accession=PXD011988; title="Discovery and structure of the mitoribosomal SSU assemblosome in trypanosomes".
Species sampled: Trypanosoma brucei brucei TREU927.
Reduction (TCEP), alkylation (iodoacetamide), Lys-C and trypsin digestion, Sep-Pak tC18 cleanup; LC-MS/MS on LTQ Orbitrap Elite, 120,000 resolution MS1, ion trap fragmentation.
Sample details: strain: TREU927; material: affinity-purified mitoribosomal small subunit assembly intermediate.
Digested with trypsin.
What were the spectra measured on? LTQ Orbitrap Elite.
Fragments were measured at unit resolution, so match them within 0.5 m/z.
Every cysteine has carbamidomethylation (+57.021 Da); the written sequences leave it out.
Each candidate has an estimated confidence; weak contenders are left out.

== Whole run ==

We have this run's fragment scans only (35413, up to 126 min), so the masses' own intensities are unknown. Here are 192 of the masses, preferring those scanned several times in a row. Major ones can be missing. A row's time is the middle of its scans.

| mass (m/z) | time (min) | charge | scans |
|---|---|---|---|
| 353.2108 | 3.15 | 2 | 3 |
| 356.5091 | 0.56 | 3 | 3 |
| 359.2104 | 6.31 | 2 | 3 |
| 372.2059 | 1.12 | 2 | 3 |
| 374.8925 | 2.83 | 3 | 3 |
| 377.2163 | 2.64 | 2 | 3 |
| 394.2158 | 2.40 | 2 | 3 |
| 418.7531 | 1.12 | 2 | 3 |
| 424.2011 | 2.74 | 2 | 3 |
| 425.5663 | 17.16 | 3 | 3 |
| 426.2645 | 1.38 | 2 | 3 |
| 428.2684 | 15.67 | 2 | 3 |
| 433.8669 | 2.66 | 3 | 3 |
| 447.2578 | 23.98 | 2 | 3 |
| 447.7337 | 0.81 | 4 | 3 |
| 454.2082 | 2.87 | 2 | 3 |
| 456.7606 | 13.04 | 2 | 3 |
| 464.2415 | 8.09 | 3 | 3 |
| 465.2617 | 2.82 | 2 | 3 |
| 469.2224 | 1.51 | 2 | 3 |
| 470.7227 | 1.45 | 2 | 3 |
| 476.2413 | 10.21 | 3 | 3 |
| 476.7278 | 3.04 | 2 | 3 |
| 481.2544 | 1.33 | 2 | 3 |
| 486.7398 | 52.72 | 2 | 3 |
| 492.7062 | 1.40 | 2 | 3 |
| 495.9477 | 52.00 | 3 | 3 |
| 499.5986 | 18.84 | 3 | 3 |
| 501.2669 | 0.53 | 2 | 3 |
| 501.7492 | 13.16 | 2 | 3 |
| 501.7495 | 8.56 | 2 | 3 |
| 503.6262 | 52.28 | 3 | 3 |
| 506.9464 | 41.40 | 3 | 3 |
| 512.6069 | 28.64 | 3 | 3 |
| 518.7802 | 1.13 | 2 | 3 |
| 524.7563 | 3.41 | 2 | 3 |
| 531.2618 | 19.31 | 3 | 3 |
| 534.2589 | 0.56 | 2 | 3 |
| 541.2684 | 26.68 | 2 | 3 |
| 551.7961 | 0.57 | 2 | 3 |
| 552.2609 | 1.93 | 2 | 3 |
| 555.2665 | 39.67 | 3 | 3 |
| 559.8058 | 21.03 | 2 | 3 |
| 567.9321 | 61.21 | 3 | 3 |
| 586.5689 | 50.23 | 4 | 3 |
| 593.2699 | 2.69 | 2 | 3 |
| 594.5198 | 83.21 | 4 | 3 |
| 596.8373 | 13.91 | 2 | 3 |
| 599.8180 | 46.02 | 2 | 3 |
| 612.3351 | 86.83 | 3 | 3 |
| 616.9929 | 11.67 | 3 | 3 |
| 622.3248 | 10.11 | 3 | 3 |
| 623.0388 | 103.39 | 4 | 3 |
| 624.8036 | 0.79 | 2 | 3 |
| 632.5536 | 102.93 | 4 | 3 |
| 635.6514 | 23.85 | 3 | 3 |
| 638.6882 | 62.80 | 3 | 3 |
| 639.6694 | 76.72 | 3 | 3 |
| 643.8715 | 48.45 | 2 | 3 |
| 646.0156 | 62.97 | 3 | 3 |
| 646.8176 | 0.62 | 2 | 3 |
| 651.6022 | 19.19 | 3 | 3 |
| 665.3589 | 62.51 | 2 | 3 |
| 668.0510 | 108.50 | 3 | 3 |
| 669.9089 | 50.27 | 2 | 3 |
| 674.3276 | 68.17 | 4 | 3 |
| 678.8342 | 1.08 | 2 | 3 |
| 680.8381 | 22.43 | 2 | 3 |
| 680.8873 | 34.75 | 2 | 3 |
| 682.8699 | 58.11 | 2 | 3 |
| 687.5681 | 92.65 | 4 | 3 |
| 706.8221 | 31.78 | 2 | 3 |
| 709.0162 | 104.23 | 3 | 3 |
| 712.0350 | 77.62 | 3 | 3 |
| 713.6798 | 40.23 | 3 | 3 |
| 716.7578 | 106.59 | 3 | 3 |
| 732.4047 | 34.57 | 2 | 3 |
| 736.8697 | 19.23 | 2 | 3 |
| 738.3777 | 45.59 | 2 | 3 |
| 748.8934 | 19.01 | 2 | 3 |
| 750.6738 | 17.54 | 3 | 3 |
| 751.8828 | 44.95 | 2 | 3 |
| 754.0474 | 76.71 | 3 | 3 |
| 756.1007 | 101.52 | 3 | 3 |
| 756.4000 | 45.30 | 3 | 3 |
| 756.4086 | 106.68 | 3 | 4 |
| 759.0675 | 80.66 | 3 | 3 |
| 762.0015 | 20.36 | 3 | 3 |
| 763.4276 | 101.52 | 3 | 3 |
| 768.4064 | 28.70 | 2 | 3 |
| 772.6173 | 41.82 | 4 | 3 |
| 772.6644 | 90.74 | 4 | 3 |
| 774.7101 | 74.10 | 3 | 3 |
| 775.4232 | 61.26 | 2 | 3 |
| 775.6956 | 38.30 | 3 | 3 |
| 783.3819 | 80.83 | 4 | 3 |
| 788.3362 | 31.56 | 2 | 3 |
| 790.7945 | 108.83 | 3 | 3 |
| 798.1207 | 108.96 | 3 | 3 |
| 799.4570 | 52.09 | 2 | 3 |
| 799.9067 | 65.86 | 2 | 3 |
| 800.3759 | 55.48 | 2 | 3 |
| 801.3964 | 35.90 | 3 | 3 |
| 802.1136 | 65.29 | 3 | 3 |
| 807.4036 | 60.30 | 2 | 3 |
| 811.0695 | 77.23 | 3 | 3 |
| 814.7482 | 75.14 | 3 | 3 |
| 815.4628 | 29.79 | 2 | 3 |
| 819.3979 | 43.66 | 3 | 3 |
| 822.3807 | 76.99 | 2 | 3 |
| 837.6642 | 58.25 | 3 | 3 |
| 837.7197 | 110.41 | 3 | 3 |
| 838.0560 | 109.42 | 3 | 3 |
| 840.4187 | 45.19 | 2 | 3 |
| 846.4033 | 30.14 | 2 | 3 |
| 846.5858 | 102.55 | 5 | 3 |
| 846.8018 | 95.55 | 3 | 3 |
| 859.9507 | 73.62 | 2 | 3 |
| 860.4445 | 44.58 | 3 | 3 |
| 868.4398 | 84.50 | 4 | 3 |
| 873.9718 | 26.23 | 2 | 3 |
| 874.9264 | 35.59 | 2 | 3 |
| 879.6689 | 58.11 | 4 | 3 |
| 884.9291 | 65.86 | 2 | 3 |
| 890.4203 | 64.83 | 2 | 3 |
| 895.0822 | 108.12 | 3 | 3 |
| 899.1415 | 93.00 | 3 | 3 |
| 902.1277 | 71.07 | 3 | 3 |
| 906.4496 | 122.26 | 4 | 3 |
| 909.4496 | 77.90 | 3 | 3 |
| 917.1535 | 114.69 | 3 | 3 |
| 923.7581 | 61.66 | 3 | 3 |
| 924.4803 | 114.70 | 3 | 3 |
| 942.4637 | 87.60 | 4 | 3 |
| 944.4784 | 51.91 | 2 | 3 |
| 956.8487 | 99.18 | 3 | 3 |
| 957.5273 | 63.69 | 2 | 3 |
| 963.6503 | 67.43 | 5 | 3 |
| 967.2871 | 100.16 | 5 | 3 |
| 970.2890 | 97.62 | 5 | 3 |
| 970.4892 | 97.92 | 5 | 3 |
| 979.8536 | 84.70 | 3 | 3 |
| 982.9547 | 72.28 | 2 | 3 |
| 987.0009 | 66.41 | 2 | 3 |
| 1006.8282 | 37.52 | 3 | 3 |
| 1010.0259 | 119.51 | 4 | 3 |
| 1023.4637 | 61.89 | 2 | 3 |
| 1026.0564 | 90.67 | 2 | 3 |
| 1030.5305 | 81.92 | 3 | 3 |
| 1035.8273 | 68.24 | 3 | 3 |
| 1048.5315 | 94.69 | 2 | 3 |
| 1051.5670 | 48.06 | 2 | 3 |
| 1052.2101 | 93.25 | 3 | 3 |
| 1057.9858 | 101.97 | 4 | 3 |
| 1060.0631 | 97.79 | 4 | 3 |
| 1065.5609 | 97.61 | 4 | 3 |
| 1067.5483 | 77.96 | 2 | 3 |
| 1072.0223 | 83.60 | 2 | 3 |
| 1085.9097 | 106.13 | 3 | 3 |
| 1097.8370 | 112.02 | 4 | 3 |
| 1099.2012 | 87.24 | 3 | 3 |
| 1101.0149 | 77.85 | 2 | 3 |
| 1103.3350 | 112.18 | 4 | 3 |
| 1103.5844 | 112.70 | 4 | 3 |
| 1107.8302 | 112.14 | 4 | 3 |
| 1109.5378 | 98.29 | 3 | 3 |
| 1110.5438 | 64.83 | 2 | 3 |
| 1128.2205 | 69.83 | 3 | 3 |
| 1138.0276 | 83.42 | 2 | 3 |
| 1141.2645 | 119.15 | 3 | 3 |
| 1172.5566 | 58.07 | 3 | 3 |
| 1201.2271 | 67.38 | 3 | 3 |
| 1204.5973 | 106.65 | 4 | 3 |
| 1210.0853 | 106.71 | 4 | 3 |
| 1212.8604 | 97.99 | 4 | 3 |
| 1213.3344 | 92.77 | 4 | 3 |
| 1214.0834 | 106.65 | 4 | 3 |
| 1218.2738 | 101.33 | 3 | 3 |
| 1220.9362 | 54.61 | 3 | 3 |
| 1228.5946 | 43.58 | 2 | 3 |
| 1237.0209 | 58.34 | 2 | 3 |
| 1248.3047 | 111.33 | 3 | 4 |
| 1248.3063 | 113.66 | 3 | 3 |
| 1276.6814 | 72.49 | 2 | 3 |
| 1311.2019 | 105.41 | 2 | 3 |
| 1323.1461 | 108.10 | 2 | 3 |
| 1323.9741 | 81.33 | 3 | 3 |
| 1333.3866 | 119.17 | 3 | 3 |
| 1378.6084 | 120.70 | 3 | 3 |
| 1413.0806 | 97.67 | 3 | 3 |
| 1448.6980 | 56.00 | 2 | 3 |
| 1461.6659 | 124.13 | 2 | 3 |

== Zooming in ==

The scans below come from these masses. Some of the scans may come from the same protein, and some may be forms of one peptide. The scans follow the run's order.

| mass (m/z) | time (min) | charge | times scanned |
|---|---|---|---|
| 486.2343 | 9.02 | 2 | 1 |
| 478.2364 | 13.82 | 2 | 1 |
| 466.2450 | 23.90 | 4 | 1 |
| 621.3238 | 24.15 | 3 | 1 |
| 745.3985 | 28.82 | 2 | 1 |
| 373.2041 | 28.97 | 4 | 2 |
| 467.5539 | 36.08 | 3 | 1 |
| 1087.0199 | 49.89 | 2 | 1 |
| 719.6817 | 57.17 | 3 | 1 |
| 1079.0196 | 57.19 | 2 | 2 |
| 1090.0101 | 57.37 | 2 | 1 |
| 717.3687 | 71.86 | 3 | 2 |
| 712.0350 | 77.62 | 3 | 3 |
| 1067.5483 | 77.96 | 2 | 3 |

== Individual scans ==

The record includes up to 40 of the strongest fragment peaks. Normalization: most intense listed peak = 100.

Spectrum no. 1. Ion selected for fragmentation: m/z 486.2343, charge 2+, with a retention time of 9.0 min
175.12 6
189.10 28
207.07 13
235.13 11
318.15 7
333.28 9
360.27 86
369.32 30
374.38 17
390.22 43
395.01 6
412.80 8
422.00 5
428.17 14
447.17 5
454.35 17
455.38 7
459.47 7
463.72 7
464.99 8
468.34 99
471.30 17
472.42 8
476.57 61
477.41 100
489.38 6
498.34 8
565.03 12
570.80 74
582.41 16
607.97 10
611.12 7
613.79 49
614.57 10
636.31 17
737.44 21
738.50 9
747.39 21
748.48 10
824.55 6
What it could be:
- FSTM[+15.9949]VGGTR 0.99
Assignments: 175.12 is y1; 333.28 is y3; 390.22 is y4; 489.38 is y5; 636.31 is y6; 737.44 is y7; 369.32 is y7++; 824.55 is y8; 412.80 is y8++; 235.13 is b2; 582.41 is b5; 471.30 is y5-H2O; 360.27 is y7-H2O++; 318.15 is b3-H2O; 207.07 is a2; 477.41 is prec-H2O++; 738.50 is y7 13C

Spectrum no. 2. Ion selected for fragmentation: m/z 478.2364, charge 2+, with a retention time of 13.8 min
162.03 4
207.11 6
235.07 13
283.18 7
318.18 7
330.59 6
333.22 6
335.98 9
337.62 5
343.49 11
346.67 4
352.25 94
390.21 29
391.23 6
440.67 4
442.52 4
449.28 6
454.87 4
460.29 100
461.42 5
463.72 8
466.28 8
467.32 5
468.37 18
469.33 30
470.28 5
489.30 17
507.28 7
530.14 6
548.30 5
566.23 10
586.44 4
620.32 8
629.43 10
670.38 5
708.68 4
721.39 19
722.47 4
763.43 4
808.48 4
Relative to scan 1, the neutral mass is about 16.00 Da lighter. Recurring here: scan 1's b2, y3, y4 and y5. Moved by the same mass: scan 1's b5 to 566.23, y6 to 620.32, y7 to 721.39, y8 to 808.48.
What it could be:
- FSTMVGGTR 0.99
Assignments: 333.22 is y3; 390.21 is y4; 489.30 is y5; 620.32 is y6; 721.39 is y7; 808.48 is y8; 235.07 is b2; 335.98 is b3; 566.23 is b5; 352.25 is y7-H2O++; 318.18 is b3-H2O; 449.28 is b4-H2O; 548.30 is b5-H2O; 763.43 is b8-H2O; 207.11 is a2; 469.33 is prec-H2O++; 391.23 is y4 13C; 722.47 is y7 13C

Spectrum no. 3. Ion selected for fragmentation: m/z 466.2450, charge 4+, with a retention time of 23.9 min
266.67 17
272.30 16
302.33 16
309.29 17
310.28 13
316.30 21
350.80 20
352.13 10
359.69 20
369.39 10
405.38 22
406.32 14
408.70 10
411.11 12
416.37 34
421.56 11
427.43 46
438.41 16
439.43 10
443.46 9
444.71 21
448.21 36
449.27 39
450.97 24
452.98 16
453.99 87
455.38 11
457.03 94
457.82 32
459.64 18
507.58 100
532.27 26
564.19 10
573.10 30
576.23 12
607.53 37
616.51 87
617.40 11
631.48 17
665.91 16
What it could be:
- HHWAVSMTGVLSQRPR 0.90
Assignments: 272.30 is y2; 457.03 is y8++; 507.58 is y9++; 573.10 is y10++; 616.51 is y11++; 665.91 is y12++; 532.27 is b4; 266.67 is b4++; 316.30 is b5++; 359.69 is b6++

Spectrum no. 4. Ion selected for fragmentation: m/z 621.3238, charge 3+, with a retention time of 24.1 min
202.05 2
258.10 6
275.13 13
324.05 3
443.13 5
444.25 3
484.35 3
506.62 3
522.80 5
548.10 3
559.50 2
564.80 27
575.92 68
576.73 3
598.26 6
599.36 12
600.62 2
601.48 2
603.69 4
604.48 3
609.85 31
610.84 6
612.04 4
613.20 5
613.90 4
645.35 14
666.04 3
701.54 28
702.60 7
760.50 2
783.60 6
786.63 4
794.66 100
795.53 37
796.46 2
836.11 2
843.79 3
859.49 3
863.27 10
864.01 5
What it could be:
- HHWAVSMTGVLSQRPR 0.90
Assignments: 666.04 is y12++; 701.54 is y13++; 794.66 is y14++; 863.27 is y15++; 575.92 is y15+++; 275.13 is b2; 443.13 is b3-H2O; 613.20 is b5-H2O

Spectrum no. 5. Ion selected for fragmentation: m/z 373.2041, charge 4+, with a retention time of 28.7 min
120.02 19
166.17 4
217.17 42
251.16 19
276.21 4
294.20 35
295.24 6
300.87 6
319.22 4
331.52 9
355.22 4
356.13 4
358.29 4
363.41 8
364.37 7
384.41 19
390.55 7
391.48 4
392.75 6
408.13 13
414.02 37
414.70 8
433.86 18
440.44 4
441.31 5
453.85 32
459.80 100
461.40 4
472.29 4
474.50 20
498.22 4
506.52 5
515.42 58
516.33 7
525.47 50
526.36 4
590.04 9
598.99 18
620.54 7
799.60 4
What it could be:
- IHPLYRPDGFFK 0.99
Assignments: 294.20 is y2; 441.31 is y3; 498.22 is y4; 433.86 is y7++; 515.42 is y8++; 620.54 is y10++; 414.02 is y10+++; 459.80 is y11+++; 251.16 is b2; 461.40 is b4; 331.52 is b8+++; 525.47 is b9++; 598.99 is b10++; 276.21 is y2-H2O; 408.13 is y10-H2O+++; 590.04 is b10-H2O++; 120.02 is imm F

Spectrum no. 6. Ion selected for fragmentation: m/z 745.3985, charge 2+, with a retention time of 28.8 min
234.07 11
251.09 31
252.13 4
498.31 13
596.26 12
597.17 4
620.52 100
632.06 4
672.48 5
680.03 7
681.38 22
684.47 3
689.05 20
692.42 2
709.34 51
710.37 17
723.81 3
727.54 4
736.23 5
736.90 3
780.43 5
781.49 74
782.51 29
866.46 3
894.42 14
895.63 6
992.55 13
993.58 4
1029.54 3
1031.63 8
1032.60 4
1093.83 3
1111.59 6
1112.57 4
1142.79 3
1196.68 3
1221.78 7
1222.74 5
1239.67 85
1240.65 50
Same neutral mass as scan 5, in a different charge state and at about the same time. Shared peaks include that scan's b2, y4 and y10++.
What it could be:
- IHPLYRPDGFFK 0.99
Assignments: 498.31 is y4; 710.37 is y6; 866.46 is y7; 1029.54 is y8; 1239.67 is y10; 620.52 is y10++; 689.05 is y11++; 251.09 is b2; 780.43 is b6; 992.55 is b8; 1196.68 is b10; 672.48 is b11++; 596.26 is y5-NH3; 692.42 is y6-H2O; 1221.78 is y10-H2O; 680.03 is y11-H2O++; 234.07 is b2-NH3; 1031.63 is b9-H2O; 597.17 is y5-NH3 13C; 993.58 is b8 13C; 1222.74 is y10-H2O 13C; 1240.65 is y10 13C

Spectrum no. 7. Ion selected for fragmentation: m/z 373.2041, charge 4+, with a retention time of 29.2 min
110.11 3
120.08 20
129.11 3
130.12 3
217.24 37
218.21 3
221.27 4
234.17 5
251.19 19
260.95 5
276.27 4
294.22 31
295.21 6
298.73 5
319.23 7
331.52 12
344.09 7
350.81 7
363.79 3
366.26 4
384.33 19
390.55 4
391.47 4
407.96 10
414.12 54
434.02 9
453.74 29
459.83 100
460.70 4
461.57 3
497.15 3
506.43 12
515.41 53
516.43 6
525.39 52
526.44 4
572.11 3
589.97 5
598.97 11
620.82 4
The same precursor as scan 5. Shared peaks include scan 5's b8+++, b9++, b10++, y2, y7++, y8++, y10+++ and y11+++.
What it could be:
- IHPLYRPDGFFK 0.99
Assignments: 294.22 is y2; 434.02 is y7++; 515.41 is y8++; 414.12 is y10+++; 459.83 is y11+++; 251.19 is b2; 331.52 is b8+++; 525.39 is b9++; 598.97 is b10++; 129.11 is y1-H2O; 130.12 is y1-NH3; 506.43 is y8-H2O++; 453.74 is y11-H2O+++; 110.11 is imm H; 120.08 is imm F

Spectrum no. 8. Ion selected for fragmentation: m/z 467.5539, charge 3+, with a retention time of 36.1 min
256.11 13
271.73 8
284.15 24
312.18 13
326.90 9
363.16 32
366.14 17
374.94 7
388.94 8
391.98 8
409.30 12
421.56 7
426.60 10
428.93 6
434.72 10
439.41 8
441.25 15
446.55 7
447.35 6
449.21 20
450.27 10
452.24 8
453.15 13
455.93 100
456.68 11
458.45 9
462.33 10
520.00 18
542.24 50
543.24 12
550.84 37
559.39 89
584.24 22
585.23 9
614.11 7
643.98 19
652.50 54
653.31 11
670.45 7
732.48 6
What it could be:
- PWWNFQTEHR 0.99
Assignments: 312.18 is y2; 441.25 is y3; 542.24 is y4; 271.73 is y4++; 670.45 is y5; 409.30 is y6++; 559.39 is y8++; 652.50 is y9++; 284.15 is b2; 584.24 is b4; 366.14 is b5++; 614.11 is b9++; 452.24 is b3-H2O; 256.11 is a2; 543.24 is y4 13C; 585.23 is b4 13C

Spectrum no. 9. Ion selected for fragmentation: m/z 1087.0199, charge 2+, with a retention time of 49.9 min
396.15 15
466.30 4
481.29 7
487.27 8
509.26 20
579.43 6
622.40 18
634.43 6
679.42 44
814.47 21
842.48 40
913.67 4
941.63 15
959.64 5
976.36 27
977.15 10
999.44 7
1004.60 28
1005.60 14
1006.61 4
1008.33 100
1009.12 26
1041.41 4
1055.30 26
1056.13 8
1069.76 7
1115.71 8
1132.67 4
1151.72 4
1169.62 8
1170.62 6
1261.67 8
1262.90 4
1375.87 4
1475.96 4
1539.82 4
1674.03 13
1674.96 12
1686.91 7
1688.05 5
What it could be:
- TGPPM[+15.9949]PTTLEQPSGEFPWGK 0.90
Assignments: 487.27 is y4; 634.43 is y5; 1004.60 is y9; 1132.67 is y10; 1261.67 is y11; 1475.96 is y13; 1674.03 is y15; 959.64 is y17++; 1008.33 is y18++; 1169.62 is b11; 1539.82 is b15; 1686.91 is b16; 1115.71 is y10-NH3; 622.40 is y11-H2O++; 579.43 is b6-H2O; 1151.72 is b11-H2O; 1005.60 is y9 13C; 1170.62 is b11 13C; 1674.96 is y15 13C; 1688.05 is b16 13C

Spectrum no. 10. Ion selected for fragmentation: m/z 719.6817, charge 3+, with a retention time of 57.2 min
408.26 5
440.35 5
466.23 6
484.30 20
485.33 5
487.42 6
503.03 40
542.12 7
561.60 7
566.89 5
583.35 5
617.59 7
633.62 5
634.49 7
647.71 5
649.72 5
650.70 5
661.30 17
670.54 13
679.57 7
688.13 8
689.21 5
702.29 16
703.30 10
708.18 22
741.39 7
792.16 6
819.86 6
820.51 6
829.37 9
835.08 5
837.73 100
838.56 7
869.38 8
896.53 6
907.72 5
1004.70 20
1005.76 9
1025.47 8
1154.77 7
Against scan 9, the neutral mass is about 16.00 Da lighter. The peaks in common include scan 9's y4, y5 and y9.
What it could be:
- TGPPMPTTLEQPSGEFPWGK 0.90
Assignments: 487.42 is y4; 634.49 is y5; 820.51 is y7; 1004.70 is y9; 503.03 is y9++; 566.89 is y10++; 688.13 is y12++; 837.73 is y15++; 484.30 is b5; 896.53 is b9; 1025.47 is b10; 466.23 is b5-H2O; 485.33 is b5 13C; 1005.76 is y9 13C

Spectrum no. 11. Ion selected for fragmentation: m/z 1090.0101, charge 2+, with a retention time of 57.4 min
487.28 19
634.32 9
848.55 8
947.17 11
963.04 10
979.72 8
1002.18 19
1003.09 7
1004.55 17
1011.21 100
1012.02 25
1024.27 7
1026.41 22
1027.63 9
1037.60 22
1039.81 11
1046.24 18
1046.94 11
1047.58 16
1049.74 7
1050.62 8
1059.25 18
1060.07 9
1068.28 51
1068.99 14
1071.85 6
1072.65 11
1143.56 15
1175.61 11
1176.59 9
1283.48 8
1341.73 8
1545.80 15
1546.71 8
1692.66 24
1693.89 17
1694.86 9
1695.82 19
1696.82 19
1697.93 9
What it could be:
- TGPPMPTTLEQPSGEFPWGK, carrying a sodium ion in place of a proton (+21.982 Da) at an undetermined site 0.40
- none of these 0.60
Assignments: 487.28 is y4; 634.32 is y5; 1004.55 is y9; 1283.48 is y11; 1695.82 is y15; 848.55 is y15++; 1011.21 is y18++; 1039.81 is y19++; 1047.58 is b10; 1175.61 is b11; 1545.80 is b15; 1692.66 is b16; 1002.18 is y18-H2O++; 1341.73 is b13-H2O; 1176.59 is b11 13C; 1546.71 is b15 13C; 1696.82 is y15 13C

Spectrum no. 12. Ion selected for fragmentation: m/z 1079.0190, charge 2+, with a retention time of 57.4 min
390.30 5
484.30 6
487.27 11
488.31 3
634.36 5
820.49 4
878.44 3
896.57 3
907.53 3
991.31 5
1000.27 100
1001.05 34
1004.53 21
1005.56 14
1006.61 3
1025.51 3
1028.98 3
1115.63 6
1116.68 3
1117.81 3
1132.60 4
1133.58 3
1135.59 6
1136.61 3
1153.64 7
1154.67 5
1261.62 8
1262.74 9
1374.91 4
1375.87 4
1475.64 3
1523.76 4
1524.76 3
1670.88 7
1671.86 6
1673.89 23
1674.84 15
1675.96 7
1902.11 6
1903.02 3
The same neutral mass as scan 10, at another charge and at about the same time. Recurring here: that scan's b5, b9, b10, y4, y5, y7 and y9.
What it could be:
- TGPPMPTTLEQPSGEFPWGK 0.99
Assignments: 390.30 is y3; 487.27 is y4; 634.36 is y5; 820.49 is y7; 907.53 is y8; 1004.53 is y9; 1132.60 is y10; 1261.62 is y11; 1475.64 is y13; 1673.89 is y15; 1902.11 is y17; 1000.27 is y18++; 484.30 is b5; 896.57 is b9; 1025.51 is b10; 1153.64 is b11; 1523.76 is b15; 1670.88 is b16; 1115.63 is y10-NH3; 878.44 is b9-H2O; 1135.59 is b11-H2O; 488.31 is y4 13C; 1005.56 is y9 13C; 1116.68 is y10-NH3 13C; 1133.58 is y10 13C; 1154.67 is b11 13C; 1524.76 is b15 13C; 1671.86 is b16 13C; 1674.84 is y15 13C; 1903.02 is y17 13C

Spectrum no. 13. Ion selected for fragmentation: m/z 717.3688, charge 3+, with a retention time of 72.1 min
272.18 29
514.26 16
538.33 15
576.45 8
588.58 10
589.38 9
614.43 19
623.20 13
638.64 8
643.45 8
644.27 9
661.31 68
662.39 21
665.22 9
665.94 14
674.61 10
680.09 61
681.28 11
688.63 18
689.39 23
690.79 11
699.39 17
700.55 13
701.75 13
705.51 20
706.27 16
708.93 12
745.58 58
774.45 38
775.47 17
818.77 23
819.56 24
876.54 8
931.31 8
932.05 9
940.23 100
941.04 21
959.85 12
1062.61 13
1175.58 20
What it could be:
- RM[+15.9949]PWPYDLTSLIFNQPR 0.90
Assignments: 272.18 is y2; 514.26 is y4; 661.31 is y5; 774.45 is y6; 588.58 is b9++; 745.58 is b12++; 818.77 is b13++; 940.23 is b15++; 644.27 is y5-NH3; 680.09 is b11-H2O++; 538.33 is y9++ or b8++; 643.45 is y11-H2O++ or y5-H2O; 662.39 is y5 13C; 775.47 is y6 13C

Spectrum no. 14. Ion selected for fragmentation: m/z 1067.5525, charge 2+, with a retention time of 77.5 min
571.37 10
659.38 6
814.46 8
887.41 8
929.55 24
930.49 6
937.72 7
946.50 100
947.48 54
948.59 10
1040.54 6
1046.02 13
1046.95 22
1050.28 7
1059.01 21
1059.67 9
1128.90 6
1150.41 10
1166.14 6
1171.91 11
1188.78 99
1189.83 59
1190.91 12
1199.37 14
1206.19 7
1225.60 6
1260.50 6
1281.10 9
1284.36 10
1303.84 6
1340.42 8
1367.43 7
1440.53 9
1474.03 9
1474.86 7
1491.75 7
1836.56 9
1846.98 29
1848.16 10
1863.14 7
What it could be:
- RMPWPYDLTSLIFNQPR 0.99
Assignments: 887.41 is y7; 1188.78 is y10; 1303.84 is y11; 1846.98 is y15; 571.37 is b4; 946.50 is b7; 1059.67 is b8; 1474.03 is b12; 1863.14 is b15; 814.46 is b6-NH3; 929.55 is b7-NH3; 930.49 is b7-NH3 13C; 947.48 is b7 13C; 1189.83 is y10 13C; 1474.86 is b12 13C; 1848.16 is y15 13C

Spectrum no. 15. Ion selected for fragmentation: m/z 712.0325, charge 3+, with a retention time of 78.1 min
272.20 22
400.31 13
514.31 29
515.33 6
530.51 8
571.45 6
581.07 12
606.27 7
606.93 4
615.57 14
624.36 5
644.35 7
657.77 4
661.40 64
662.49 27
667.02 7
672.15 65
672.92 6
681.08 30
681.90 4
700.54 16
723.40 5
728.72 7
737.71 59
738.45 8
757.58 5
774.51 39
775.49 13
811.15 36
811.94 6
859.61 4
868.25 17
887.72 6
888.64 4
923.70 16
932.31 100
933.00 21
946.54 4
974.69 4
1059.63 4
The same neutral mass as scan 14, in a different charge state. Shared peaks include that scan's b4, b7 and b8.
What it could be:
- RMPWPYDLTSLIFNQPR 0.99
Assignments: 272.20 is y2; 400.31 is y3; 514.31 is y4; 661.40 is y5; 774.51 is y6; 974.69 is y8; 571.45 is b4; 946.54 is b7; 1059.63 is b8; 530.51 is b8++; 581.07 is b9++; 624.36 is b10++; 681.08 is b11++; 737.71 is b12++; 811.15 is b13++; 868.25 is b14++; 932.31 is b15++; 644.35 is y5-NH3; 615.57 is b10-H2O++; 672.15 is b11-H2O++; 515.33 is y4 13C; 662.49 is y5 13C; 775.49 is y6 13C

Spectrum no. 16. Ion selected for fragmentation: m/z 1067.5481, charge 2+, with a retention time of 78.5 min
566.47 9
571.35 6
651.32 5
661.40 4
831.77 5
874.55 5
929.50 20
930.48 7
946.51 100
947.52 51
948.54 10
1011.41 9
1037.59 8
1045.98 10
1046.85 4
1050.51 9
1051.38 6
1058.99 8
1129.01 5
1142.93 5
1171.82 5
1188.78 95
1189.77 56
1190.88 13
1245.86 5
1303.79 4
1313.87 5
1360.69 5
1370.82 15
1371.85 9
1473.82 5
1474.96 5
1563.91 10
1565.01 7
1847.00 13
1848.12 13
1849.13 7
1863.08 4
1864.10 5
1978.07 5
Same neutral mass as scan 15, at another charge and at about the same time. Shared peaks include that scan's b4, b7 and y5.
What it could be:
- RMPWPYDLTSLIFNQPR 0.99
Assignments: 661.40 is y5; 1188.78 is y10; 1303.79 is y11; 1563.91 is y13; 1847.00 is y15; 1978.07 is y16; 571.35 is b4; 946.51 is b7; 1360.69 is b11; 1473.82 is b12; 1863.08 is b15; 1171.82 is y10-NH3; 651.32 is b5-NH3; 929.50 is b7-NH3; 930.48 is b7-NH3 13C; 947.52 is b7 13C; 1189.77 is y10 13C; 1474.96 is b12 13C; 1565.01 is y13 13C; 1848.12 is y15 13C; 1864.10 is b15 13C

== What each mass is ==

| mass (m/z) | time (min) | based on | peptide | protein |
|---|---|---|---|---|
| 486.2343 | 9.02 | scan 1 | FSTM[+15.9949]VGGTR | Uncharacterized protein (Q381N5) |
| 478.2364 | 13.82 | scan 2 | FSTMVGGTR | Uncharacterized protein (Q381N5) |
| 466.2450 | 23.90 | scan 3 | HHWAVSMTGVLSQRPR | 30S Ribosomal protein S17, putative (Q38DP8) |
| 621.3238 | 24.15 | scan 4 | HHWAVSMTGVLSQRPR | 30S Ribosomal protein S17, putative (Q38DP8) |
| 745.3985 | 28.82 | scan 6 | IHPLYRPDGFFK | Uncharacterized protein (Q381N5) |
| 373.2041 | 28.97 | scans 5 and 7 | IHPLYRPDGFFK | Uncharacterized protein (Q381N5) |
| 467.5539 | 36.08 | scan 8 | PWWNFQTEHR | 30S Ribosomal protein S17, putative (Q38DP8) |
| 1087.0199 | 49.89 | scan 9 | TGPPM[+15.9949]PTTLEQPSGEFPWGK | Uncharacterized protein (Q381N5) |
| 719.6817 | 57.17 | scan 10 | TGPPMPTTLEQPSGEFPWGK | Uncharacterized protein (Q381N5) |
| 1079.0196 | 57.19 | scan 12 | TGPPMPTTLEQPSGEFPWGK | Uncharacterized protein (Q381N5) |
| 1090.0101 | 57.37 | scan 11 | TGPPMPTTLEQPSGEFPWGK + a sodium ion in place of a proton (+21.982 Da) (site open) (only a guess) | Uncharacterized protein (Q381N5), if the peptide is right |
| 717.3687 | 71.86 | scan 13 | RM[+15.9949]PWPYDLTSLIFNQPR | 30S Ribosomal protein S17, putative (Q38DP8) |
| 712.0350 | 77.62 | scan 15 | RMPWPYDLTSLIFNQPR | 30S Ribosomal protein S17, putative (Q38DP8) |
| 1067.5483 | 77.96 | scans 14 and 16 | RMPWPYDLTSLIFNQPR | 30S Ribosomal protein S17, putative (Q38DP8) |

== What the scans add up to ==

- Scans 1, 2, 5, 6, 7, 9, 10 and 12: 3 peptides of Uncharacterized protein (Tb11.01.7140, Q381N5). These scans cover residues 237-277 of its 283 residues. Scan 11 may belong here too.
- Scans 3, 4, 8, 13, 14, 15 and 16: 3 peptides of 30S Ribosomal protein S17, putative (Tb09.211.2580, Q38DP8). These scans cover residues 10-19 and 57-89 of its 307 residues.